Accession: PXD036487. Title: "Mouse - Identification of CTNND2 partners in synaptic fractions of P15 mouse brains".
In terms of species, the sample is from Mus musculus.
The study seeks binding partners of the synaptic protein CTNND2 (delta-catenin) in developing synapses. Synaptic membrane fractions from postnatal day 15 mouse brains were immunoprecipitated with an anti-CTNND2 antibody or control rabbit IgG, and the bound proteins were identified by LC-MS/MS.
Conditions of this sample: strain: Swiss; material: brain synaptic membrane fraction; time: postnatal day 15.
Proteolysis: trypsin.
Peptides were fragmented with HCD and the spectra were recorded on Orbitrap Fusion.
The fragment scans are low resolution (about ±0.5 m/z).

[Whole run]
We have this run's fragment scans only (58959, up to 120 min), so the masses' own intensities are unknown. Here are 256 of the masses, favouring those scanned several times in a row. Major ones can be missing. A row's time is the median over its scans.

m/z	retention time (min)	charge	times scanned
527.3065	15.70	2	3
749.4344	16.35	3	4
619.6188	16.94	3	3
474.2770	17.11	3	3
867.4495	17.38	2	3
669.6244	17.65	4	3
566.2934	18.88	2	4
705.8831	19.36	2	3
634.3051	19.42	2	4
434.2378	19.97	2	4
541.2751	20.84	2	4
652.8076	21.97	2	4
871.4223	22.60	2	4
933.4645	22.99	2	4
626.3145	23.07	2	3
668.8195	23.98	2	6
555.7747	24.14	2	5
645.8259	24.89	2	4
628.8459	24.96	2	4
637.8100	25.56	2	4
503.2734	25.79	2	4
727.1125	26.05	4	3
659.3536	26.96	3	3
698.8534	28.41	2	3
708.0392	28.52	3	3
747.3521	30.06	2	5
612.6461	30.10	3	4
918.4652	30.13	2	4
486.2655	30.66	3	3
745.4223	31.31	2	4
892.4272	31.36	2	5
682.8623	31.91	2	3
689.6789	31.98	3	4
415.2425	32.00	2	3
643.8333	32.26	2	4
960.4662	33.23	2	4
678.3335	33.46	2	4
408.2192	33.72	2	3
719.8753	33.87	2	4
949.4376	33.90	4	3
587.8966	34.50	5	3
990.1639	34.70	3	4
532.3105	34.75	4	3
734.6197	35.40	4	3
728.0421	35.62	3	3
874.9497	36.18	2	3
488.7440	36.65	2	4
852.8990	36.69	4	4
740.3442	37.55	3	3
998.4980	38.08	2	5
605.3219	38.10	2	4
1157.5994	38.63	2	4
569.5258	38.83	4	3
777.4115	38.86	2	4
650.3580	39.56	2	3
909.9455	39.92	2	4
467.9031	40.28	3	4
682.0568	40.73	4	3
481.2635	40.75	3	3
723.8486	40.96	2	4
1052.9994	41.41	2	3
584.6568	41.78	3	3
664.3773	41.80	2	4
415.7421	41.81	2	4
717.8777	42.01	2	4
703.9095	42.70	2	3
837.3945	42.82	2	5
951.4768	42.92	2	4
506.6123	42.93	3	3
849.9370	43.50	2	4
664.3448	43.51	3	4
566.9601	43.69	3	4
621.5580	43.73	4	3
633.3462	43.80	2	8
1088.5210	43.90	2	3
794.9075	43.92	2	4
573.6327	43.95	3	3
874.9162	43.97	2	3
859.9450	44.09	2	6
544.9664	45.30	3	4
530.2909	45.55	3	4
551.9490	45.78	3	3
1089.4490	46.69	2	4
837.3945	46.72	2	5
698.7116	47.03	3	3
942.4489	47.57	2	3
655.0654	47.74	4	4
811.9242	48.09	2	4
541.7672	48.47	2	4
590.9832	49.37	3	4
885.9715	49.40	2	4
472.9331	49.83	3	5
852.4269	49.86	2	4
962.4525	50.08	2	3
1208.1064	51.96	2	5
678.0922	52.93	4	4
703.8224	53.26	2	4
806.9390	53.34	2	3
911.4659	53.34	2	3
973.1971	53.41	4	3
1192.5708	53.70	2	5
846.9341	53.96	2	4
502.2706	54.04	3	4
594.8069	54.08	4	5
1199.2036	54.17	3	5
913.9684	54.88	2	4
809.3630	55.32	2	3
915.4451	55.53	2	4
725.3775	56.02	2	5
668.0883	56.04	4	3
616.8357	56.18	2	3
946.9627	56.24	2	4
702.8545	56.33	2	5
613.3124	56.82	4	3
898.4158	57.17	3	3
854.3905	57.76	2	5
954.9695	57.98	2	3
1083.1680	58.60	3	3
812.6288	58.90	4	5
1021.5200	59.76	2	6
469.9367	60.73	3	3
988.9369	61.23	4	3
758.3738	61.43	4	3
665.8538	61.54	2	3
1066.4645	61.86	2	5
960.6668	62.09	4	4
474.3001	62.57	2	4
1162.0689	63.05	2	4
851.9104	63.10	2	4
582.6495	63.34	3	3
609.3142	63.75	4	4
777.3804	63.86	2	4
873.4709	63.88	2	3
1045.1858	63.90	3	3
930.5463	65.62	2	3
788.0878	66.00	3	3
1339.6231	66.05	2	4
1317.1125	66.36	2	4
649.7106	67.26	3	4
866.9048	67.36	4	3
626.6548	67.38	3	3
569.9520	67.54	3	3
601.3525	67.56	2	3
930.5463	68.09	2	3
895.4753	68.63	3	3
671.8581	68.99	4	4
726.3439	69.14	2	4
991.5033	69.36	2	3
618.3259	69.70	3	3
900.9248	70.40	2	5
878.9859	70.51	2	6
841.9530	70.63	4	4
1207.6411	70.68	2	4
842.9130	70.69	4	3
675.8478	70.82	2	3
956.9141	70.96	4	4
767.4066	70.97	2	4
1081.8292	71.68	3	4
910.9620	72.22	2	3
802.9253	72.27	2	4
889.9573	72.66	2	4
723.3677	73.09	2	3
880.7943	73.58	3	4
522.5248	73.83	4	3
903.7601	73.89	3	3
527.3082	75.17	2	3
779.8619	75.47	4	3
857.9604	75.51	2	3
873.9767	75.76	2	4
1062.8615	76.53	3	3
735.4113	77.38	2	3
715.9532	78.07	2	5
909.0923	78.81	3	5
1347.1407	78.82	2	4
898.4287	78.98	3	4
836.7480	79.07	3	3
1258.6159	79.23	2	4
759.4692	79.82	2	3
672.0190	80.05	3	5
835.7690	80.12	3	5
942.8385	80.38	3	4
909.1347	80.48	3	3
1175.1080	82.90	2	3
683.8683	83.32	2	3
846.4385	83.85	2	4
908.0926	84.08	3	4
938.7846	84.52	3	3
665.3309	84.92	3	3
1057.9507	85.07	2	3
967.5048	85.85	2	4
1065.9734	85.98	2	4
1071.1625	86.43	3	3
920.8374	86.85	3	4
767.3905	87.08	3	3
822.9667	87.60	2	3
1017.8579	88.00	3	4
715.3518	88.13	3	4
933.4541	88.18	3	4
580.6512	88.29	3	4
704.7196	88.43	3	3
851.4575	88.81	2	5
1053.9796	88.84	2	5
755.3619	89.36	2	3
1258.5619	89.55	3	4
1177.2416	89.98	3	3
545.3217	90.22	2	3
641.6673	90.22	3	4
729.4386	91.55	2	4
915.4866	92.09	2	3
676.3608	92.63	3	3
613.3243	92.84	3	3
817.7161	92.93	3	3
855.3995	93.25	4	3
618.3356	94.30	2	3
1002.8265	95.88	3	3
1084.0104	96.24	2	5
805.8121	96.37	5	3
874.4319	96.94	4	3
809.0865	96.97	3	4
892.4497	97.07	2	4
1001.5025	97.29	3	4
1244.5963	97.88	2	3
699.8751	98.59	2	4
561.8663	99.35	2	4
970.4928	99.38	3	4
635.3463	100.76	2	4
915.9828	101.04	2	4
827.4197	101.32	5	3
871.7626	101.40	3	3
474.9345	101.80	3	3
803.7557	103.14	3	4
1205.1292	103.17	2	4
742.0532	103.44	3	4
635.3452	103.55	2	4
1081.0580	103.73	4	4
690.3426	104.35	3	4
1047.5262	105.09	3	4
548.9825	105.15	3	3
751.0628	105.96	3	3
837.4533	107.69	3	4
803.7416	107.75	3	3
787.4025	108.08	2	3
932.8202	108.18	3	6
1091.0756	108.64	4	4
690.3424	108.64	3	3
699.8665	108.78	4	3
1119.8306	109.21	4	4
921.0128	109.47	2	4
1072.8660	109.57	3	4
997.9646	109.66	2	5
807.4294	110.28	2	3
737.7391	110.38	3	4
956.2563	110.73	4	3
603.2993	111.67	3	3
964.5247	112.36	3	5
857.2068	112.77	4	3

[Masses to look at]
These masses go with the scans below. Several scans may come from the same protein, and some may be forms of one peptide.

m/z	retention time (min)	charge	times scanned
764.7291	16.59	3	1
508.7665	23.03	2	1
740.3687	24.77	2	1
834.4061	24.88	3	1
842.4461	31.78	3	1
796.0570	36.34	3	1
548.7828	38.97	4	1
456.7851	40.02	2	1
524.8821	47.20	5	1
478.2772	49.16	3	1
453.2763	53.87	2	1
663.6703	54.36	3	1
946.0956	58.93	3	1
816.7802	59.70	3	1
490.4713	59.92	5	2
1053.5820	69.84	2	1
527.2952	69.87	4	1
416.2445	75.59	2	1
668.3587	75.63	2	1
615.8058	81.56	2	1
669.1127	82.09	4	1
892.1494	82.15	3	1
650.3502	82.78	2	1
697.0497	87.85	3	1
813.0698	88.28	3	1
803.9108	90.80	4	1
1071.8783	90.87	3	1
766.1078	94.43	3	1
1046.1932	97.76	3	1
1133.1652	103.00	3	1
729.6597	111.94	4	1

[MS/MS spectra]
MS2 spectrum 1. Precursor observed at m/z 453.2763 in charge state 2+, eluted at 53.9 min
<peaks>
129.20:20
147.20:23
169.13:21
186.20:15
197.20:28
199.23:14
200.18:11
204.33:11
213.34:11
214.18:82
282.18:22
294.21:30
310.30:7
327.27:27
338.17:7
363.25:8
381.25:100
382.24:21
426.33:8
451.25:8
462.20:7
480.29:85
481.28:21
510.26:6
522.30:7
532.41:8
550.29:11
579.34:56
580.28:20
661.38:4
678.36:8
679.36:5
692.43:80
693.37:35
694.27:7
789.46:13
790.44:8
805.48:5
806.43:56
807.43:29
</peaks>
Labelled peaks: 147.20 -> y1 +K, 294.21 -> y2 +F, 381.25 -> y3 +S, 480.29 -> y4 +V, 579.34 -> y5 +V, 692.43 -> y6 +L, 806.43 -> y7 +N, 214.18 -> b2 +VN, 327.27 -> b3 +L, 426.33 -> b4 +V, 129.20 -> y1-18, 363.25 -> y3-18, 462.20 -> y4-18, 789.46 -> y7-17, 197.20 -> b2-17, 310.30 -> b3-17, 186.20 -> a2, 382.24 -> y3 13C, 481.28 -> y4 13C, 580.28 -> y5 13C, 693.37 -> y6 13C, 790.44 -> y7-17 13C, 807.43 -> y7 13C
Candidate: VNLVVSFK
Probability correct: 99%
Competing matches: n/a
Protein: Ubiquitin carboxyl-terminal hydrolase 29 (Usp29, Q9ES63)

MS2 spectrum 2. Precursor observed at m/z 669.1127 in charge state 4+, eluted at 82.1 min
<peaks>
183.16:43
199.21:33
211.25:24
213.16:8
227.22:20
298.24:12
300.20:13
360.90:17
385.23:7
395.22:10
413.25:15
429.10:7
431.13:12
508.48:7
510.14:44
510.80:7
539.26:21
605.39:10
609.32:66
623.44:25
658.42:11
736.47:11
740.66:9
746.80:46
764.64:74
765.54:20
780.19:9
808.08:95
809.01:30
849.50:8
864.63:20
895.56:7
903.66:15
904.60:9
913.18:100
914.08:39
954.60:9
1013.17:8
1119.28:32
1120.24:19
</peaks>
Labelled peaks: 508.48 -> y8^2, 658.42 -> y11^2 +DGQ, 764.64 -> y13^2 +PD, 510.14 -> y13^3, 808.08 -> y14^2 +S, 539.26 -> y14^3, 864.63 -> y15^2 +I, 913.18 -> y16^2 +P, 609.32 -> y16^3, 1013.17 -> y18^2 +SL, 1119.28 -> y20^2 +PD, 746.80 -> y20^3, 227.22 -> b2 +LL, 736.47 -> b7, 849.50 -> b8 +L, 199.21 -> a2
Candidate: LLPIPDSLPISPDDGQHADIYKLR
Probability correct: 90%
Competing matches: n/a
Protein: Run domain Beclin-1-interacting and cysteine-rich domain-containing protein (Rubcn, Q80U62)

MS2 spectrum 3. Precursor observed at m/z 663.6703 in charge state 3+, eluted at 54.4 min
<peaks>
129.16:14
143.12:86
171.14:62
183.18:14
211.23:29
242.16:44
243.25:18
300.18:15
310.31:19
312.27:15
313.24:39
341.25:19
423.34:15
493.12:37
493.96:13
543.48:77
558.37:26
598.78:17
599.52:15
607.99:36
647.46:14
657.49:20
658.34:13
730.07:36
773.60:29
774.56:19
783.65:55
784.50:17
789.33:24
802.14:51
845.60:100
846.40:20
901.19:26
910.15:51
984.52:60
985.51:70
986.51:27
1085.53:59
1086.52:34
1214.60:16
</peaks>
Labelled peaks: 647.46 -> y5, 1085.53 -> y9, 543.48 -> y9^2, 1214.60 -> y10 +E, 607.99 -> y10^2, 730.07 -> y12^2 +ML, 773.60 -> y13^2 +S, 802.14 -> y14^2 +G, 845.60 -> y15^2 +S, 910.15 -> y16^2 +E, 171.14 -> b2 +GL, 300.18 -> b3 +E, 598.78 -> y10-18^2, 901.19 -> y16-18^2, 143.12 -> a2, 1086.52 -> y9 13C
Candidate: GLESGSMLEPELVKTENR
Probability correct: 90%
Competing matches: n/a
Protein: Ubiquitin carboxyl-terminal hydrolase 29 (Usp29, Q9ES63)

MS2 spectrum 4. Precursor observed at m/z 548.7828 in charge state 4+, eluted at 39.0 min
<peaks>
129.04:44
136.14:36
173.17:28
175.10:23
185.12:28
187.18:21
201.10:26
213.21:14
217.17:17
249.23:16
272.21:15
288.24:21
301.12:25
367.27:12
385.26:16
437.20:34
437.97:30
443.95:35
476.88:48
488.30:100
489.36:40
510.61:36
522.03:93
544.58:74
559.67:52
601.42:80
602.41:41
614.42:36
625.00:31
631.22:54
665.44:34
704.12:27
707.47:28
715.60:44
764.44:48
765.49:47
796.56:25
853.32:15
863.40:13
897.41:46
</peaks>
Labelled peaks: 175.10 -> y1 +R, 288.24 -> y2 +L, 201.10 -> y3^2 +L, 488.30 -> y4 +S, 601.42 -> y5 +L, 764.44 -> y6 +Y, 863.40 -> y7 +V, 704.12 -> y12^2, 301.12 -> b2 +HY, 665.44 -> b11^2, 443.95 -> b11^3, 796.56 -> b13^2 +VY, 853.32 -> b14^2 +L, 897.41 -> b7-18, 544.58 -> precursor-18^4, 136.14 -> Imm-Y, 489.36 -> y4 13C, 602.41 -> y5 13C
Candidate: HYDQNKEGNKDVYLSLLR
Probability correct: 99%
Competing matches: n/a
Protein: Vam6/Vps39-like protein (Vps39, Q8R5L3)

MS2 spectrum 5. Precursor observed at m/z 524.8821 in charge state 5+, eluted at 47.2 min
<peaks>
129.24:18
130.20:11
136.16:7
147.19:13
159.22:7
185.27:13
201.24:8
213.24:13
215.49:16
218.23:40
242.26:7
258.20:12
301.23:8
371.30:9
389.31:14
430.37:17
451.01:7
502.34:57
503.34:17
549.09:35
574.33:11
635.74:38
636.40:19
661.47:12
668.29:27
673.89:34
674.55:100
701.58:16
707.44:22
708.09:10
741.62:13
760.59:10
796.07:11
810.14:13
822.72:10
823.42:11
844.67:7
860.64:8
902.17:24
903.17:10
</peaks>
Labelled peaks: 147.19 -> y1 +K, 218.23 -> y2 +A, 430.37 -> y4 +PD, 741.62 -> y14^2, 810.14 -> y15^2 +H, 860.64 -> y16^2 +T, 574.33 -> y16^3, 258.20 -> b2 +KE, 389.31 -> b3 +M, 502.34 -> b4 +L, 301.23 -> b5^2 +V, 129.24 -> y1-18, 201.24 -> y2-17, 371.30 -> b3-18, 635.74 -> y12^2 or y18^3, 707.44 -> y20^3 or b19^3, 503.34 -> b4 13C
Candidate: KEMLVDGQTHLVLIREEAGAPDAK
Probability correct: 99%
Competing matches: n/a
Protein: Arf-GAP with GTPase, ANK repeat and PH domain-containing protein 2 (Agap2, Q3UHD9)

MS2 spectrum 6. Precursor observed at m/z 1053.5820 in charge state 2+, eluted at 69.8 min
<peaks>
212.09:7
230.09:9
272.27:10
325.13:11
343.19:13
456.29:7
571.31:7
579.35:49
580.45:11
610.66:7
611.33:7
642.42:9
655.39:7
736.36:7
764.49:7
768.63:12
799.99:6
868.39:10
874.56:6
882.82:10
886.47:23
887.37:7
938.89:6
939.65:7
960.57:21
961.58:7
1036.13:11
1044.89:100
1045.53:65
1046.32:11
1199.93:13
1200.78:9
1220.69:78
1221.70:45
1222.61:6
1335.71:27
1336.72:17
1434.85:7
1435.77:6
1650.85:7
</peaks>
Labelled peaks: 272.27 -> y2 +PR, 579.35 -> y5 +PPL, 764.49 -> y7 +GK, 960.57 -> y9 +PV, 1220.69 -> y11 +PY, 611.33 -> y11^2, 1335.71 -> y12 +D, 1434.85 -> y13 +V, 768.63 -> y14^2 +T, 1650.85 -> y15 +D, 882.82 -> y16^2 +I, 938.89 -> y17^2 +I, 230.09 -> b2 +QT, 343.19 -> b3 +I, 456.29 -> b4 +I, 571.31 -> b5 +D, 886.47 -> b8 +TVD, 212.09 -> b2-18, 325.13 -> b3-18, 655.39 -> b6-17, 868.39 -> b8-18, 1044.89 -> precursor-18^2, 1045.53 -> precursor-17^2, 580.45 -> y5 13C, 887.37 -> b8 13C, 961.58 -> y9 13C, 1221.70 -> y11 13C, 1336.72 -> y12 13C, 1435.77 -> y13 13C
Candidate: QTIIDTVDPYPVGKPPLPR
Probability correct: 99%
Competing matches: n/a
Protein: Rap guanine nucleotide exchange factor 2 (Rapgef2, A0A0A6YWG7)

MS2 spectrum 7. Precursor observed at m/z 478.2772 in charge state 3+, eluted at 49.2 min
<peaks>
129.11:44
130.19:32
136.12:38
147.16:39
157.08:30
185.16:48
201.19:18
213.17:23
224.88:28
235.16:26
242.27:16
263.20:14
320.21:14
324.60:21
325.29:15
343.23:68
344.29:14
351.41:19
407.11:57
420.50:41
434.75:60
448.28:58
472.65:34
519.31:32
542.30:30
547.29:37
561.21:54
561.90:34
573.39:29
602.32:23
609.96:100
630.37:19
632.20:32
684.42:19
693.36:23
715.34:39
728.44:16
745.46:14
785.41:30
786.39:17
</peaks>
Labelled peaks: 147.16 -> y1 +K, 343.23 -> y3 +PV, 684.42 -> y6 +DLL, 785.41 -> y7 +T, 320.21 -> b2 +RY, 448.28 -> b3 +Q, 224.88 -> b3^2, 547.29 -> b4 +V, 324.60 -> b5^2 +T, 129.11 -> a1 or y1-18, 472.65 -> precursor-18^3, 136.12 -> Imm-Y, 786.39 -> y7 13C
Candidate: RYQVTTDLLPVK
Probability correct: 99%
Competing matches: n/a
Protein: Ubiquitin carboxyl-terminal hydrolase 29 (Usp29, Q9ES63)

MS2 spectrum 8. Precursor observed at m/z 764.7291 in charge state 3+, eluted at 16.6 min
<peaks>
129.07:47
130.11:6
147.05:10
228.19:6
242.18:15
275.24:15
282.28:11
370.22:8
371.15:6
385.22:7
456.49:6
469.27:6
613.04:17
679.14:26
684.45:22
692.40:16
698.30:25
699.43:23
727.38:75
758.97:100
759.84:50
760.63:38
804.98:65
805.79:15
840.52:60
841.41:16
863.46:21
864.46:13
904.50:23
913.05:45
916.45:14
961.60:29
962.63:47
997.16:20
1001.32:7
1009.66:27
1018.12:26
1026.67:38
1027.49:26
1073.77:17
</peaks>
Labelled peaks: 147.05 -> y1 +K, 275.24 -> y2 +K, 456.49 -> y8^2, 613.04 -> y11^2 +GQQ, 804.98 -> y15^2, 840.52 -> y16^2 +A, 904.50 -> y17^2 +K, 961.60 -> y18^2 +N, 997.16 -> y19^2 +A, 698.30 -> y20^3 +V, 727.38 -> y21^3 +S, 684.45 -> b7, 916.45 -> b18^2, 1009.66 -> b20^2 +GE, 1073.77 -> b21^2 +K, 129.07 -> y1-18, 282.28 -> b3-18, 758.97 -> precursor-18^3
Candidate: LSVANKAPGTEGQQHQANGEKK
Probability correct: 99%
Competing matches: n/a
Protein: Protein lifeguard 2 (Faim2, Q8K097)

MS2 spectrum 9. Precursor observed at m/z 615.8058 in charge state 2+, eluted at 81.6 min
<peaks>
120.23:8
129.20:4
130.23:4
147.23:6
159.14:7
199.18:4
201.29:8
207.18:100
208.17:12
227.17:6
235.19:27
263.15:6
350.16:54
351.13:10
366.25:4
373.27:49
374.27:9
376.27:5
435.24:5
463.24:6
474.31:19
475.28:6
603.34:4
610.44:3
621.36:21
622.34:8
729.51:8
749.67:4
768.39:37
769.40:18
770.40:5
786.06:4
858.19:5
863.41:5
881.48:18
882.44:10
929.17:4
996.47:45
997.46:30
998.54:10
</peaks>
Labelled peaks: 147.23 -> y1 +K, 373.27 -> y3 +PE, 474.31 -> y4 +T, 621.36 -> y5 +F, 768.39 -> y6 +F, 881.48 -> y7 +L, 996.47 -> y8 +D, 235.19 -> b2 +SF, 350.16 -> b3 +D, 463.24 -> b4 +L, 610.44 -> b5 +F, 129.20 -> y1-18, 603.34 -> y5-18, 863.41 -> y7-18, 207.18 -> a2, 435.24 -> a4, 120.23 -> Imm-F, 351.13 -> b3 13C, 374.27 -> y3 13C, 475.28 -> y4 13C, 622.34 -> y5 13C, 769.40 -> y6 13C, 882.44 -> y7 13C, 997.46 -> y8 13C
Candidate: SFDLFFTPEK
Probability correct: 99%
Competing matches: n/a
Protein: Ubiquitin carboxyl-terminal hydrolase 29 (Usp29, Q9ES63)

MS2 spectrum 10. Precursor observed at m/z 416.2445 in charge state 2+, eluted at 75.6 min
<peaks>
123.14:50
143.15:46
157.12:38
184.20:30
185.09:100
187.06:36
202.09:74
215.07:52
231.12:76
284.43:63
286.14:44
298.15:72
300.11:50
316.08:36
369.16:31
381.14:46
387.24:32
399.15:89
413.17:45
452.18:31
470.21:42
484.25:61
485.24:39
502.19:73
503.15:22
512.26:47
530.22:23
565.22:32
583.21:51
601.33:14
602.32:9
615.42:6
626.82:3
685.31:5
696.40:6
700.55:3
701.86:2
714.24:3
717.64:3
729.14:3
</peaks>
Labelled peaks: 231.12 -> y2 +LV, 215.07 -> b2 +VD, 316.08 -> b3 +T, 530.22 -> b5 +TI, 601.33 -> b6 +A, 298.15 -> b3-18, 696.40 -> b7-18, 187.06 -> a2
Candidate: VDTTIALV
Probability correct: 98%
Competing matches: n/a
Protein: Arf-GAP with GTPase, ANK repeat and PH domain-containing protein 2 (Agap2, Q3UHD9)

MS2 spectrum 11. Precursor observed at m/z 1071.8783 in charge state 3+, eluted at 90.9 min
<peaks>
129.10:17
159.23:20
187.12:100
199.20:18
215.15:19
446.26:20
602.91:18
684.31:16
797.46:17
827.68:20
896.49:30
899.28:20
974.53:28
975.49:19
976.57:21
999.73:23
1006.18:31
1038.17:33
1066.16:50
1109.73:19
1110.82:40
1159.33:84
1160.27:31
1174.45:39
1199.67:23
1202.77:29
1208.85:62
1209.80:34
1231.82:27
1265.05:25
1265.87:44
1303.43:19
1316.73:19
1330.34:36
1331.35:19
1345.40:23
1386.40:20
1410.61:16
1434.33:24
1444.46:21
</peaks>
Labelled peaks: 827.68 -> y14^2, 1159.33 -> y19^2, 1208.85 -> y20^2 +V, 1265.05 -> y21^2 +I, 1386.40 -> y23^2 +LE, 1038.17 -> y26^3 +PQD, 199.20 -> b2 +TP, 684.31 -> b6, 797.46 -> b7 +I, 896.49 -> b8 +V, 974.53 -> b17^2, 1199.67 -> y20-18^2, 999.73 -> y25-18^3
Candidate: TPQDLEIVYSYLHGMEALSNLREHQLR selected as M+1
Probability correct: 85%
Competing matches: n/a
Protein: Rap guanine nucleotide exchange factor 2 (Rapgef2, A0A0A6YWG7)

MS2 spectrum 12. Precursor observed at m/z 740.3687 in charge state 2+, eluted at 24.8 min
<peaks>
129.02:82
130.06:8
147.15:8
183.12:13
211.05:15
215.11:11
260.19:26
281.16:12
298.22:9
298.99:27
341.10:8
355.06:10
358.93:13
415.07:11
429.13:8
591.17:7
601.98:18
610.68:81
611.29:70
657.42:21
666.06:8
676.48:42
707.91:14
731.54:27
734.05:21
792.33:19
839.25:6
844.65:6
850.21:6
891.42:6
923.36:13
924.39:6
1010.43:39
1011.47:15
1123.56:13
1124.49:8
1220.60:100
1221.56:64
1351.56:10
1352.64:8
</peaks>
Labelled peaks: 147.15 -> y1 +K, 591.17 -> y6, 792.33 -> y8 +SN, 923.36 -> y9 +M, 1010.43 -> y10 +S, 1123.56 -> y11 +L, 1220.60 -> y12 +P, 610.68 -> y12^2, 1351.56 -> y13 +M, 676.48 -> y13^2, 260.19 -> b2 +KM, 129.02 -> y1-18, 601.98 -> y12-18^2, 731.54 -> precursor-18^2, 924.39 -> y9 13C, 1011.47 -> y10 13C, 1124.49 -> y11 13C, 1221.56 -> y12 13C, 1352.64 -> y13 13C
Candidate: KMPLSMSNTTGGQK
Probability correct: 99%
Competing matches: n/a
Protein: Ubiquitin carboxyl-terminal hydrolase 29 (Usp29, Q9ES63)

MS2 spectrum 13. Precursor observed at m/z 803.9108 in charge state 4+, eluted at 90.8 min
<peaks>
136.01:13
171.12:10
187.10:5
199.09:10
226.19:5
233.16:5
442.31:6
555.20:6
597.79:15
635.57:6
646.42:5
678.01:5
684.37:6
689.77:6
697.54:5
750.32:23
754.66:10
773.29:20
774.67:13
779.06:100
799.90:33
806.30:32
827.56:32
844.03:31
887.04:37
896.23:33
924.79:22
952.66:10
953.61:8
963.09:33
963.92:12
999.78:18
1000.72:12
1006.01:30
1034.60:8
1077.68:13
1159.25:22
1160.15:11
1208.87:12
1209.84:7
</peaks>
Labelled peaks: 827.56 -> y14^2, 896.23 -> y15^2 +H, 597.79 -> y15^3, 952.66 -> y16^2 +L, 635.57 -> y16^3, 689.77 -> y17^3 +Y, 1077.68 -> y18^2 +S, 1159.25 -> y19^2 +Y, 773.29 -> y19^3, 1208.87 -> y20^2 +V, 806.30 -> y20^3, 844.03 -> y21^3 +I, 887.04 -> y22^3 +E, 924.79 -> y23^3 +L, 963.09 -> y24^3 +D, 199.09 -> b2 +TP, 442.31 -> b4 +QD, 555.20 -> b5 +L, 684.37 -> b6 +E, 999.78 -> y25-18^3, 171.12 -> a2, 136.01 -> Imm-Y
Candidate: TPQDLEIVYSYLHGMEALSNLREHQLR
Probability correct: 99%
Competing matches: n/a
Protein: Rap guanine nucleotide exchange factor 2 (Rapgef2, A0A0A6YWG7)

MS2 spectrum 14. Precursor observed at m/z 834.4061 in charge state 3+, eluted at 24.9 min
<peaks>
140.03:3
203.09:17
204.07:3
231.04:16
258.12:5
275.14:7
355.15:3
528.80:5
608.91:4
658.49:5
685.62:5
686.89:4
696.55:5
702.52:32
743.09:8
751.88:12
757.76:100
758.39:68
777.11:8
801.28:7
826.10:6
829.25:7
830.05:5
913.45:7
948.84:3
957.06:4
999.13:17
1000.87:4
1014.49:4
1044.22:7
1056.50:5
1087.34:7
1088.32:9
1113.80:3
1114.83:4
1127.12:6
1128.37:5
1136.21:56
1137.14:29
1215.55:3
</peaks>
Labelled peaks: 275.14 -> y2 +QK, 702.52 -> y6, 528.80 -> y9^2 +PKE, 913.45 -> y16^2, 957.06 -> y17^2 +S, 1044.22 -> y19^2 +SS, 696.55 -> y19^3, 1136.21 -> y21^2 +PS, 757.76 -> y21^3, 231.04 -> b2 +TE, 258.12 -> y2-17, 1127.12 -> y21-18^2, 751.88 -> y21-18^3, 999.13 -> b19-18^2, 203.09 -> a2
Candidate: TEPSSSSAEVNKDIPKENTPDQK
Probability correct: 90%
Competing matches: n/a
Protein: Ubiquitin carboxyl-terminal hydrolase 29 (Usp29, Q9ES63)

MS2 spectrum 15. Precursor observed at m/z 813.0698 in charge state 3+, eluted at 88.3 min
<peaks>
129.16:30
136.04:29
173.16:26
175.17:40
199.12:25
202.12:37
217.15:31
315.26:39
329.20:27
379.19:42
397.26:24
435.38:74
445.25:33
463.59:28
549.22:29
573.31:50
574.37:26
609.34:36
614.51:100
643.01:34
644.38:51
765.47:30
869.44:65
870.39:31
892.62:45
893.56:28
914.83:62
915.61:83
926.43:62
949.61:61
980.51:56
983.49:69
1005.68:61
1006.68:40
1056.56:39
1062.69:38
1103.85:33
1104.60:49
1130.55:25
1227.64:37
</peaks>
Labelled peaks: 175.17 -> y1 +R, 445.25 -> y4 +QAA, 573.31 -> y5 +Q, 644.38 -> y6 +A, 869.44 -> y8 +PQ, 435.38 -> y8^2, 926.43 -> y9 +G, 463.59 -> y9^2, 983.49 -> y10 +G, 1130.55 -> y11 +F, 1227.64 -> y12 +P, 614.51 -> y12^2, 643.01 -> y13^2 +G, 914.83 -> y19^2, 1103.85 -> y23^2, 609.34 -> b6, 397.26 -> a4, 870.39 -> y8 13C
Candidate: (ac)-STPPLAPTGMASGPFGGPQAQQAAR
Probability correct: 99%
Competing matches: n/a
Protein: Mediator of RNA polymerase II transcription subunit 30 (Med30, Q9CQI9)

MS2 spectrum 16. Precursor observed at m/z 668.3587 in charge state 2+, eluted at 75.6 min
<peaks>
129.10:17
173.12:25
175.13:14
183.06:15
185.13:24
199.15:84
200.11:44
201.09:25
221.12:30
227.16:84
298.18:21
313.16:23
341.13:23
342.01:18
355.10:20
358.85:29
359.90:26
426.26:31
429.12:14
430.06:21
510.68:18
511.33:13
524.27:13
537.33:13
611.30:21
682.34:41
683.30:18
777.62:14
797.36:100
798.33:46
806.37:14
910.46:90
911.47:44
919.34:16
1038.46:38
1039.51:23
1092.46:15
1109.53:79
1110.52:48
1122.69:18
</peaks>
Labelled peaks: 175.13 -> y1 +R, 524.27 -> y4 +MFA, 611.30 -> y5 +S, 682.34 -> y6 +A, 797.36 -> y7 +D, 910.46 -> y8 +I, 1038.46 -> y9 +Q, 1109.53 -> y10 +A, 227.16 -> b2 +LL, 298.18 -> b3 +A, 426.26 -> b4 +Q, 1092.46 -> y10-17, 199.15 -> a2, 511.33 -> a5, 683.30 -> y6 13C, 798.33 -> y7 13C, 911.47 -> y8 13C, 1039.51 -> y9 13C, 1110.52 -> y10 13C
Candidate: LLAQIDASMFAR
Probability correct: 99%
Competing matches: n/a
Protein: Run domain Beclin-1-interacting and cysteine-rich domain-containing protein (Rubcn, Q80U62)

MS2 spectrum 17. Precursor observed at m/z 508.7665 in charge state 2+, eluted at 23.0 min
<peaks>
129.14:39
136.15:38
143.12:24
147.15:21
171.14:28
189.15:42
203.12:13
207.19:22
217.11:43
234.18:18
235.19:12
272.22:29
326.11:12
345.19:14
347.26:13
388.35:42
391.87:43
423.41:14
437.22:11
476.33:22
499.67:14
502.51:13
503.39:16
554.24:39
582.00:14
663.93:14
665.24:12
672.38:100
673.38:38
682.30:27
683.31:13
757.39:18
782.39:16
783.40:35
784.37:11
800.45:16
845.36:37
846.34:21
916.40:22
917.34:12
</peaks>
Labelled peaks: 147.15 -> y1 +K, 234.18 -> y2 +S, 347.26 -> y3 +I, 476.33 -> y4 +E, 672.38 -> y6 +PV, 800.45 -> y7 +Q, 217.11 -> b2 +SE, 345.19 -> b3 +Q, 783.40 -> b7, 129.14 -> y1-18, 189.15 -> a2, 499.67 -> precursor-18^2, 673.38 -> y6 13C, 784.37 -> b7 13C
Candidate: SEQPVEISK
Probability correct: 99%
Competing matches: n/a
Protein: Ubiquitin carboxyl-terminal hydrolase 29 (Usp29, Q9ES63)

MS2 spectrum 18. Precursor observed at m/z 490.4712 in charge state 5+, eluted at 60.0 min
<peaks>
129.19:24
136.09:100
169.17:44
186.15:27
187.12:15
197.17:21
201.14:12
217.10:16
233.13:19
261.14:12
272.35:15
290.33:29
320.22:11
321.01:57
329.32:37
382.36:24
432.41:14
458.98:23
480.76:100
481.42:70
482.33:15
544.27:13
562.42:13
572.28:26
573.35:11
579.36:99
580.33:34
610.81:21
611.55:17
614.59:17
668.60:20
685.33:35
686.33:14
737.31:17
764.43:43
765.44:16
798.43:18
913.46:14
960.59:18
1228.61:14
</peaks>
Relative to scan 6, the neutral mass is about 342.17 Da heavier. Shared peaks include scan 6's y2, y5, y7 and y9. Moved by the same mass: that scan's b2 to 572.28 (b5 here), b3 to 685.33 (b6 here), b4 to 798.43 (b7 here), b5 to 913.46 (b8 here), b8 to 1228.61 (b11 here).
Labelled peaks: 272.35 -> y2 +PR, 482.33 -> y4 +PL, 579.36 -> y5 +P, 290.33 -> y5^2, 764.43 -> y7 +GK, 432.41 -> y8^2 +V, 960.59 -> y9 +P, 480.76 -> y9^2, 610.81 -> y11^2 +PY, 668.60 -> y12^2 +D, 572.28 -> b5, 685.33 -> b6 +I, 798.43 -> b7 +I, 913.46 -> b8 +D, 1228.61 -> b11 +TVD, 544.27 -> a5, 562.42 -> y10^2 or y5-17, 136.09 -> Imm-Y, 573.35 -> b5 13C, 580.33 -> y5 13C, 686.33 -> b6 13C, 765.44 -> y7 13C
Candidate: GERQTIIDTVDPYPVGKPPLPR
Probability correct: 99%
Competing matches: n/a
Protein: Rap guanine nucleotide exchange factor 2 (Rapgef2, A0A0A6YWG7)

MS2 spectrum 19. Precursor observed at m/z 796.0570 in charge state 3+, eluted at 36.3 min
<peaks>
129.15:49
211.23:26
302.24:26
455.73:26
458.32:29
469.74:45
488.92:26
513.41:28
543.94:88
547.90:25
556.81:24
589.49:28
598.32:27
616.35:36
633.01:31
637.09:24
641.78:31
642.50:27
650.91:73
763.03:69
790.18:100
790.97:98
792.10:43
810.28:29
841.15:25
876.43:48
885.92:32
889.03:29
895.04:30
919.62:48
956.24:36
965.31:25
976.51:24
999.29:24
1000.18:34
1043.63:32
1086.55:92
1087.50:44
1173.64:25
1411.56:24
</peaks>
Labelled peaks: 458.32 -> y4, 616.35 -> y6 +GT, 876.43 -> y8 +ME, 1086.55 -> y10 +PL, 543.94 -> y10^2, 1173.64 -> y11 +S, 810.28 -> b7, 469.74 -> b8^2 +Q, 513.41 -> b9^2 +S, 556.81 -> b10^2 +S, 650.91 -> b12^2 +TS, 885.92 -> b16^2, 965.31 -> b18^2 +GT, 129.15 -> y1-18, 641.78 -> b12-18^2, 547.90 -> b15^3 or b10-18^2, 598.32 -> y6-18 or b11-18^2, 790.18 -> precursor-18^3, 1087.50 -> y10 13C
Candidate: KLNDSDHQSSTSPLMEGTPTIK
Probability correct: 90%
Competing matches: n/a
Protein: Vam6/Vps39-like protein (Vps39, Q8R5L3)

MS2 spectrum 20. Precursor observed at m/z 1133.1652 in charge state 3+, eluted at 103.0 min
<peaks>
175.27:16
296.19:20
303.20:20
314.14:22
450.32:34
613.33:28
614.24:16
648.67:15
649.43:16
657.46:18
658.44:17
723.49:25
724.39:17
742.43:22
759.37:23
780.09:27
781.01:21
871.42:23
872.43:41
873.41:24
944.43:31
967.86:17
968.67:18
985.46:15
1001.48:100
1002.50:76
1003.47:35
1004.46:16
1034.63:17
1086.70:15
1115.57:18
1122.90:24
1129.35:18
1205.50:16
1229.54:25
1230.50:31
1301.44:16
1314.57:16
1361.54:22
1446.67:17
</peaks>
Labelled peaks: 175.27 -> y1 +R, 303.20 -> y2 +Q, 450.32 -> y3 +F, 613.33 -> y4 +Y, 742.43 -> y5 +E, 871.42 -> y6 +E, 1115.57 -> y8 +EN(deam), 1230.50 -> y9 +D, 1361.54 -> y10 +M, 985.46 -> b9-18
Candidate: RGCECIVLEPSEMIVVDYMDEN(deam)EEYFQR
Probability correct: 75%
Competing matches: n/a
Protein: Rap guanine nucleotide exchange factor 2 (Rapgef2, A0A0A6YWG7), if the peptide is right

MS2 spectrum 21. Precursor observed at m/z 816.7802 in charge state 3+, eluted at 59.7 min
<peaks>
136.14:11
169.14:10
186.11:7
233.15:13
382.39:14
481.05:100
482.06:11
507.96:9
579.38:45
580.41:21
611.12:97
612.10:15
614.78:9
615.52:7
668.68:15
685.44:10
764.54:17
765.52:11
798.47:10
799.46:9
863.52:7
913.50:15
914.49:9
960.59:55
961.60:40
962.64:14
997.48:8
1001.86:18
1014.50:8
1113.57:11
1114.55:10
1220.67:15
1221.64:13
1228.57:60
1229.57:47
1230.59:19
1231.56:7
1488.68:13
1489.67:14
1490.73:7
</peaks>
The same neutral mass as scan 18, at another charge and at about the same time. Shared peaks include that scan's b8, b11, y5, y7, y9, y9^2, y11^2 and y12^2.
Labelled peaks: 579.38 -> y5, 764.54 -> y7 +GK, 863.52 -> y8 +V, 960.59 -> y9 +P, 481.05 -> y9^2, 1220.67 -> y11 +PY, 611.12 -> y11^2, 668.68 -> y12^2 +D, 685.44 -> b6, 798.47 -> b7 +I, 913.50 -> b8 +D, 1014.50 -> b9 +T, 507.96 -> b9^2, 1113.57 -> b10 +V, 1228.57 -> b11 +D, 614.78 -> b11^2, 1488.68 -> b13 +PY, 997.48 -> b9-17, 136.14 -> Imm-Y, 580.41 -> y5 13C, 765.52 -> y7 13C, 914.49 -> b8 13C, 961.60 -> y9 13C, 1221.64 -> y11 13C, 1229.57 -> b11 13C, 1489.67 -> b13 13C
Candidate: GERQTIIDTVDPYPVGKPPLPR
Probability correct: 99%
Competing matches: n/a
Protein: Rap guanine nucleotide exchange factor 2 (Rapgef2, A0A0A6YWG7)

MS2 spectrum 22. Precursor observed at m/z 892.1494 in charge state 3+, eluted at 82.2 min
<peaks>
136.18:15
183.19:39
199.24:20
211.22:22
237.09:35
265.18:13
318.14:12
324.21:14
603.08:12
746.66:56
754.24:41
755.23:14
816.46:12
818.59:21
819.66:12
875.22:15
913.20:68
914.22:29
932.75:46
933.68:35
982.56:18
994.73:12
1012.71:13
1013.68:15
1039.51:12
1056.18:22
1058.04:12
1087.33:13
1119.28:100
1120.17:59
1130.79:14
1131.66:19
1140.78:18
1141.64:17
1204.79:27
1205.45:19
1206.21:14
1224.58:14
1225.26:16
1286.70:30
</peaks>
Labelled peaks: none made
Candidate: unidentified

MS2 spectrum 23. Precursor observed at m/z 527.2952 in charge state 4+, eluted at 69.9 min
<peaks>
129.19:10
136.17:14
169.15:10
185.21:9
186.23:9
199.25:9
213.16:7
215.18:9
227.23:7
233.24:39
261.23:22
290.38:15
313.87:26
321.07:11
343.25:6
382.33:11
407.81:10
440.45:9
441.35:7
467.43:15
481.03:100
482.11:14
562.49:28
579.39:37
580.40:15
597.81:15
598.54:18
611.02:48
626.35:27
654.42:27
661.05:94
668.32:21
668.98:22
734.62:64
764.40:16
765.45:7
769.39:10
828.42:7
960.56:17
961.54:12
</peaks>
The same neutral mass as scan 6, at another charge and at about the same time. Recurring here: that scan's b3, y5, y9 and y11^2.
Labelled peaks: 579.39 -> y5, 290.38 -> y5^2, 960.56 -> y9, 481.03 -> y9^2, 321.07 -> y9^3, 562.49 -> y10^2 +Y, 611.02 -> y11^2 +P, 407.81 -> y11^3, 668.32 -> y12^2 +D, 626.35 -> y17^3, 343.25 -> b3 +QTI, 213.16 -> b2-17, 764.40 -> y7 or b14^2, 136.17 -> Imm-Y, 580.40 -> y5 13C, 961.54 -> y9 13C
Candidate: QTIIDTVDPYPVGKPPLPR
Probability correct: 99%
Competing matches: n/a
Protein: Rap guanine nucleotide exchange factor 2 (Rapgef2, A0A0A6YWG7)

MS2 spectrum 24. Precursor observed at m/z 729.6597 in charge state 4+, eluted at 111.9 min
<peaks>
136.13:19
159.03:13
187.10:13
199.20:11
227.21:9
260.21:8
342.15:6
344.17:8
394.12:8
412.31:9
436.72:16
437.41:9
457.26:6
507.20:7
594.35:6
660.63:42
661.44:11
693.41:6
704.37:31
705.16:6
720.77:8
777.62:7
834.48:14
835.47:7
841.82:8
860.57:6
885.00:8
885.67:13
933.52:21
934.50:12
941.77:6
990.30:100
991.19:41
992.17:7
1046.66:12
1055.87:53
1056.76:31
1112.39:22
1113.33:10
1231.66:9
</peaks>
Labelled peaks: 260.21 -> y2 +IK, 436.72 -> y7^2, 720.77 -> y12^2, 777.62 -> y13^2 +L, 841.82 -> y14^2 +Q, 885.00 -> y15^2 +S, 941.77 -> y16^2 +L, 990.30 -> y17^2 +P, 660.63 -> y17^3, 1055.87 -> y18^2 +M, 704.37 -> y18^3, 1112.39 -> y19^2 +I, 187.10 -> b2 +VS, 693.41 -> b6, 1046.66 -> y18-18^2, 159.03 -> a2, 136.13 -> Imm-Y
Candidate: VSYDDLIMPLSQLLVLKDIRDVEIK
Probability correct: 90%
Competing matches: n/a
Protein: Ubiquitin carboxyl-terminal hydrolase 29 (Usp29, Q9ES63)

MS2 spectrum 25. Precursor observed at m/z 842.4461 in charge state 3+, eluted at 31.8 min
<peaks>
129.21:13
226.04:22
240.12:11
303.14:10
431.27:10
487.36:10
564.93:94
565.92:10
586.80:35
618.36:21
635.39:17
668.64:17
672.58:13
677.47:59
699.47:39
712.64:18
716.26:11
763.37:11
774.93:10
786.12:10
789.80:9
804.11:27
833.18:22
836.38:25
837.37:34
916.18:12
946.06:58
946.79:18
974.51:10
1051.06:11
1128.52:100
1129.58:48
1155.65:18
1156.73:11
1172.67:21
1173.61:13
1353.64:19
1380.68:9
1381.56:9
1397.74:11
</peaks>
Labelled peaks: 303.14 -> y2 +QR, 431.27 -> y3 +Q, 672.58 -> y5 +QI, 974.51 -> y8 +SSQ, 1128.52 -> y10 +PG, 564.93 -> y10^2, 1353.64 -> y12 +PQ, 677.47 -> y12^2, 712.64 -> y13^2 +A, 946.06 -> y18^2, 1051.06 -> y20^2 +PL, 129.21 -> b2^2 +QK, 1172.67 -> b12, 586.80 -> b12^2, 1397.74 -> b14 +PQ, 699.47 -> b14^2, 240.12 -> b2-17, 618.36 -> b6-17, 1155.65 -> b12-17, 635.39 -> b6 or b13^2, 1129.58 -> y10 13C, 1156.73 -> b12-17 13C, 1173.61 -> b12 13C
Candidate: QKPAPLPPASNAPQPGSSQQIQQR
Probability correct: 90%
Competing matches: n/a
Protein: Apoptosis-stimulating of p53 protein 1 (Ppp1r13b, Q62415)

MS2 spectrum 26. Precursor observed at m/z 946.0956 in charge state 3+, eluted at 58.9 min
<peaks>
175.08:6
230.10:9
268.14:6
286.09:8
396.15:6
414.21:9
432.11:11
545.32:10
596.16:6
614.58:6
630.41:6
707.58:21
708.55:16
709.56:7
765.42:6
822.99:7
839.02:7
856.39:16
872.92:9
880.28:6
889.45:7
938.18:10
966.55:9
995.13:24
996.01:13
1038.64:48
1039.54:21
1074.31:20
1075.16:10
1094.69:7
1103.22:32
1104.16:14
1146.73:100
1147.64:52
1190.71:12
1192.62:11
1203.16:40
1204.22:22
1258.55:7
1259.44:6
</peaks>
Labelled peaks: 630.41 -> y5, 765.42 -> y13^2, 822.99 -> y14^2 +D, 966.55 -> y17^2 +SAE, 995.13 -> y18^2 +G, 1038.64 -> y19^2 +S, 1103.22 -> y20^2 +E, 1146.73 -> y21^2 +S, 1203.16 -> y22^2 +L, 432.11 -> b4, 545.32 -> b5 +L, 1192.62 -> b12, 856.39 -> y7-17, 286.09 -> b3-18, 414.21 -> b4-18
Candidate: DSTQLSESGSAEDADDLEIQDADIRR
Probability correct: 90%
Competing matches: n/a
Protein: Run domain Beclin-1-interacting and cysteine-rich domain-containing protein (Rubcn, Q80U62)

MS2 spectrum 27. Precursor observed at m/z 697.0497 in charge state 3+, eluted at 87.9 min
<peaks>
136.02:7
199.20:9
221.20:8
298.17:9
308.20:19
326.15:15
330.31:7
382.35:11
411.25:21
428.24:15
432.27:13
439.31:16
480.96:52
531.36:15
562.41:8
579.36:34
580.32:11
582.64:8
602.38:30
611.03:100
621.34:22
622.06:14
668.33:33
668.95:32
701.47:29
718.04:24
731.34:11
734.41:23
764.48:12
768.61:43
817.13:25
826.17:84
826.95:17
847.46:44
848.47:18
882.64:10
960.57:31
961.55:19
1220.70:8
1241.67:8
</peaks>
Compared with scan 6, this peptide measures about 17.02 Da lighter. The peaks in common include that scan's y5, y7, y9, y11, y11^2, y14^2 and y16^2. Shifted by that mass: scan 6's b3 to 326.15, b4 to 439.31.
Labelled peaks: 579.36 -> y5, 764.48 -> y7 +GK, 432.27 -> y8^2 +V, 960.57 -> y9 +P, 480.96 -> y9^2, 1220.70 -> y11 +PY, 611.03 -> y11^2, 668.33 -> y12^2 +D, 718.04 -> y13^2 +V, 768.61 -> y14^2 +T, 826.17 -> y15^2 +D, 882.64 -> y16^2 +I, 326.15 -> b3 +(pyro)-QTI, 439.31 -> b4 +I, 817.13 -> y15-18^2, 308.20 -> b3-18, 298.17 -> a3, 411.25 -> a4, 562.41 -> y10^2 or y5-17, 136.02 -> Imm-Y, 580.32 -> y5 13C, 961.55 -> y9 13C
Candidate: (pyro)-QTIIDTVDPYPVGKPPLPR
Probability correct: 99%
Competing matches: n/a
Protein: Rap guanine nucleotide exchange factor 2 (Rapgef2, A0A0A6YWG7)

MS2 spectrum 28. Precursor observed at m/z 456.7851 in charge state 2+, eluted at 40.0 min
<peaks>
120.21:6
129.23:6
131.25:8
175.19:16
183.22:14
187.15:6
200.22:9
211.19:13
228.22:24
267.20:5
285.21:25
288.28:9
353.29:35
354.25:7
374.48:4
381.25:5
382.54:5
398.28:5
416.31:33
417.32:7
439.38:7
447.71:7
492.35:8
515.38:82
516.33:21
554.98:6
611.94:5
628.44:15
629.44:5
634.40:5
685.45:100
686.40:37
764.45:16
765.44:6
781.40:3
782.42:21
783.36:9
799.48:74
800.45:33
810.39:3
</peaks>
Labelled peaks: 175.19 -> y1 +R, 288.28 -> y2 +I, 416.31 -> y3 +Q, 515.38 -> y4 +V, 628.44 -> y5 +L, 685.45 -> y6 +G, 799.48 -> y7 +N, 228.22 -> b2 +IN, 285.21 -> b3 +G, 782.42 -> y7-17, 211.19 -> b2-17, 267.20 -> b3-18, 381.25 -> b4-17, 200.22 -> a2, 417.32 -> y3 13C, 516.33 -> y4 13C, 629.44 -> y5 13C, 686.40 -> y6 13C, 783.36 -> y7-17 13C, 800.45 -> y7 13C
Candidate: INGLVQIR
Probability correct: 99%
Competing matches: n/a
Protein: Ubiquitin carboxyl-terminal hydrolase 29 (Usp29, Q9ES63)

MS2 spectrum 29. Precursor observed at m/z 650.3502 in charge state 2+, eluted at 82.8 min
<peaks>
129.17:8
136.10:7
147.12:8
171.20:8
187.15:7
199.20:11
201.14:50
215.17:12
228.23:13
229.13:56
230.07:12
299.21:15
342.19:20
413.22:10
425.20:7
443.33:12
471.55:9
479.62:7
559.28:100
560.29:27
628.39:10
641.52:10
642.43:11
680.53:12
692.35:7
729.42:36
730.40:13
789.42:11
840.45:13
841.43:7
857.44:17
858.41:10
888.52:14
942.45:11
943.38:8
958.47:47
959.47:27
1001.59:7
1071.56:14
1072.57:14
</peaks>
Labelled peaks: 147.12 -> y1 +K, 559.28 -> y4 +PWE, 729.42 -> y6 +GI, 857.44 -> y7 +Q, 958.47 -> y8 +T, 479.62 -> y8^2, 1071.56 -> y9 +L, 229.13 -> b2 +DL, 342.19 -> b3 +L, 443.33 -> b4 +T, 628.39 -> b6 +QG, 129.17 -> y1-18, 840.45 -> y7-17, 425.20 -> b4-18, 201.14 -> a2, 641.52 -> precursor-18^2, 560.29 -> y4 13C, 730.40 -> y6 13C, 841.43 -> y7-17 13C, 858.41 -> y7 13C, 959.47 -> y8 13C
Candidate: DLLTQGIPWEK
Probability correct: 99%
Competing matches: n/a
Protein: Ubiquitin carboxyl-terminal hydrolase 29 (Usp29, Q9ES63)

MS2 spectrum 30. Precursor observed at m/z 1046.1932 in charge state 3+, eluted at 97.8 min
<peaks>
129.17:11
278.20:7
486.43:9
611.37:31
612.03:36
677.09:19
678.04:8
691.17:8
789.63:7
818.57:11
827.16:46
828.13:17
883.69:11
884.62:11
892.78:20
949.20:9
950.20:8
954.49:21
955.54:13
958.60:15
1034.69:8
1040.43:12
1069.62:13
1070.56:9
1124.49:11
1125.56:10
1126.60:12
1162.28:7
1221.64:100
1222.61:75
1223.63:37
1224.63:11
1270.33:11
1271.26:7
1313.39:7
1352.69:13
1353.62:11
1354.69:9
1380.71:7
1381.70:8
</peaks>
Labelled peaks: 954.49 -> y8, 1124.49 -> y10 +GI, 1221.64 -> y11 +P, 611.37 -> y11^2, 1352.69 -> y12 +M, 677.09 -> y12^2, 486.43 -> b4, 1069.62 -> b10, 1380.71 -> b13 +PDV, 691.17 -> b13^2, 827.16 -> b16^2 +SQG, 892.78 -> b17^2 +M, 129.17 -> y1-18, 789.63 -> b15-18^2, 883.69 -> b17-18^2, 949.20 -> b18-18^2, 955.54 -> y8 13C, 1070.56 -> b10 13C, 1222.61 -> y11 13C, 1353.62 -> y12 13C, 1381.70 -> b13 13C
Candidate: KLPFPLANTSPDVSQGMMPGIFNQSMLSK selected as M+1
Probability correct: 65%
Competing matches: KLPFPLANTSPDVSQ(deam)GMMPGIFNQSMLSK (10%); KLPFPLAN(deam)TSPDVSQGMMPGIFNQSMLSK (10%)
Protein: Ubiquitin carboxyl-terminal hydrolase 29 (Usp29, Q9ES63)

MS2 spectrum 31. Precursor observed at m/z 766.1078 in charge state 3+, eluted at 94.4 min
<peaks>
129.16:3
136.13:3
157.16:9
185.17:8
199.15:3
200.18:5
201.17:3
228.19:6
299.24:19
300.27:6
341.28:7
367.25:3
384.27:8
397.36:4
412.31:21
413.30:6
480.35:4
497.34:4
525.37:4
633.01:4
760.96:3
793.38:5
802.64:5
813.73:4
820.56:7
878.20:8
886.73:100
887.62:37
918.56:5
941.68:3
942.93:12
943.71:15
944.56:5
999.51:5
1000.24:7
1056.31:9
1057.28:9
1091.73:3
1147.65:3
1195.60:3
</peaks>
Labelled peaks: 918.56 -> y7, 1147.65 -> y9 +ND, 802.64 -> y13^2, 886.73 -> y15^2 +PA, 942.93 -> y16^2 +L, 999.51 -> y17^2 +L, 1056.31 -> y18^2 +N, 185.17 -> b2 +AI, 299.24 -> b3 +N, 412.31 -> b4 +L, 525.37 -> b5 +L, 129.16 -> y1-18, 157.16 -> a2, 384.27 -> a4, 413.30 -> b4 13C
Candidate: AINLLPANTQINDIRIFLEK
Probability correct: 90%
Competing matches: n/a
Protein: Vam6/Vps39-like protein (Vps39, Q8R5L3)

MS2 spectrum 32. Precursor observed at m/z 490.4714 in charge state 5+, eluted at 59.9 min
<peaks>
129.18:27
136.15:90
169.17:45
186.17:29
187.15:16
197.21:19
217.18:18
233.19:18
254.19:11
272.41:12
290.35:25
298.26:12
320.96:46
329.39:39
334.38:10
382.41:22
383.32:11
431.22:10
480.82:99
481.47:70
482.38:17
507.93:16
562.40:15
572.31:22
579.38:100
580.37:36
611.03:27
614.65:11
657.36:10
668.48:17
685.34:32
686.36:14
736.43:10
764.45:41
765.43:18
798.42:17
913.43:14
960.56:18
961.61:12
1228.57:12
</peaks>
Same precursor as scan 18 and at about the same time. Recurring here: scan 18's b11, y5, y5^2, y7, y9, y9^2, y11^2 and y12^2.
Labelled peaks: 579.38 -> y5, 290.35 -> y5^2, 764.45 -> y7 +GK, 960.56 -> y9 +PV, 480.82 -> y9^2, 611.03 -> y11^2 +PY, 668.48 -> y12^2 +D, 572.31 -> b5, 685.34 -> b6 +I, 798.42 -> b7 +I, 913.43 -> b8 +D, 507.93 -> b9^2 +T, 1228.57 -> b11 +VD, 614.65 -> b11^2, 254.19 -> y2-18, 657.36 -> a6, 562.40 -> y10^2 or y5-17, 136.15 -> Imm-Y, 580.37 -> y5 13C, 686.36 -> b6 13C, 765.43 -> y7 13C, 961.61 -> y9 13C
Candidate: GERQTIIDTVDPYPVGKPPLPR
Probability correct: 99%
Competing matches: n/a
Protein: Rap guanine nucleotide exchange factor 2 (Rapgef2, A0A0A6YWG7)

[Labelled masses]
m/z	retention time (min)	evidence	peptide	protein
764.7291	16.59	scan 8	LSVANKAPGTEGQQHQANGEKK	Faim2
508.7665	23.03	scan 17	SEQPVEISK	Usp29
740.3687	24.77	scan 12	KMPLSMSNTTGGQK	Usp29
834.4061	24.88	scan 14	TEPSSSSAEVNKDIPKENTPDQK	Usp29
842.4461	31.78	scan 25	QKPAPLPPASNAPQPGSSQQIQQR	Ppp1r13b
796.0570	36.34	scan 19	KLNDSDHQSSTSPLMEGTPTIK	Vps39
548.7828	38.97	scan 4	HYDQNKEGNKDVYLSLLR	Vps39
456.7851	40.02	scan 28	INGLVQIR	Usp29
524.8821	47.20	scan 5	KEMLVDGQTHLVLIREEAGAPDAK	Agap2
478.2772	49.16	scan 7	RYQVTTDLLPVK	Usp29
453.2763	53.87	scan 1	VNLVVSFK	Usp29
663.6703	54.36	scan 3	GLESGSMLEPELVKTENR	Usp29
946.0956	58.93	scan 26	DSTQLSESGSAEDADDLEIQDADIRR	Rubcn
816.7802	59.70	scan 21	GERQTIIDTVDPYPVGKPPLPR	Rapgef2
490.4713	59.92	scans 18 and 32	GERQTIIDTVDPYPVGKPPLPR	Rapgef2
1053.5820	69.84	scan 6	QTIIDTVDPYPVGKPPLPR	Rapgef2
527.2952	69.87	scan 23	QTIIDTVDPYPVGKPPLPR	Rapgef2
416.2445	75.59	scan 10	VDTTIALV	Agap2
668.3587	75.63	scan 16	LLAQIDASMFAR	Rubcn
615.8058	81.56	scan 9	SFDLFFTPEK	Usp29
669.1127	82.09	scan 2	LLPIPDSLPISPDDGQHADIYKLR	Rubcn
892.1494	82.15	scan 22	unlabelled	-
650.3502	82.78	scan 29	DLLTQGIPWEK	Usp29
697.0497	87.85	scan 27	(pyro)-QTIIDTVDPYPVGKPPLPR	Rapgef2
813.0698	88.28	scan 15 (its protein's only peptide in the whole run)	(ac)-STPPLAPTGMASGPFGGPQAQQAAR	Med30 (rests on one peptide)
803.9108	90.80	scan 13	TPQDLEIVYSYLHGMEALSNLREHQLR	Rapgef2
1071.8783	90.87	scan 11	TPQDLEIVYSYLHGMEALSNLREHQLR selected as M+1	Rapgef2
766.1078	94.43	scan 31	AINLLPANTQINDIRIFLEK	Vps39
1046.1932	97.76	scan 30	KLPFPLANTSPDVSQGMMPGIFNQSMLSK selected as M+1 (uncertain)	Usp29
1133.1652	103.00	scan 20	RGCECIVLEPSEMIVVDYMDEN(deam)EEYFQR (uncertain)	Rapgef2, if the peptide is right
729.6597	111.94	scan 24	VSYDDLIMPLSQLLVLKDIRDVEIK	Usp29

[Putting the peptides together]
- Scans 1, 3, 7, 9, 12, 14, 17, 24, 28, 29 and 30: 11 peptides of Ubiquitin carboxyl-terminal hydrolase 29 (Usp29, Q9ES63). These scans cover residues 6-13, 40-47, 154-167, 178-200, 316-351, 468-477, 509-529, 542-570 and 612-629 of its 869 residues.
- Scans 2, 16 and 26: 3 peptides of Run domain Beclin-1-interacting and cysteine-rich domain-containing protein (Rubcn, Q80U62). These scans cover residues 183-194, 561-586 and 645-668 of its 956 residues.
- Scans 4, 19 and 31: 3 peptides of Vam6/Vps39-like protein (Vps39, Q8R5L3). These scans cover residues 430-451, 726-743 and 787-806 of its 886 residues.
- Scans 5 and 10: 2 peptides of Arf-GAP with GTPase, ANK repeat and PH domain-containing protein 2 (Agap2, Q3UHD9). These scans cover residues 438-461 and 1179-1186 of its 1186 residues.
- Scans 6, 11, 13, 18, 21, 23, 27 and 32: 3 peptides of Rap guanine nucleotide exchange factor 2 (Rapgef2, A0A0A6YWG7). These scans cover residues 8-34 and 137-158 of its 1644 residues. Scan 20 may belong here too.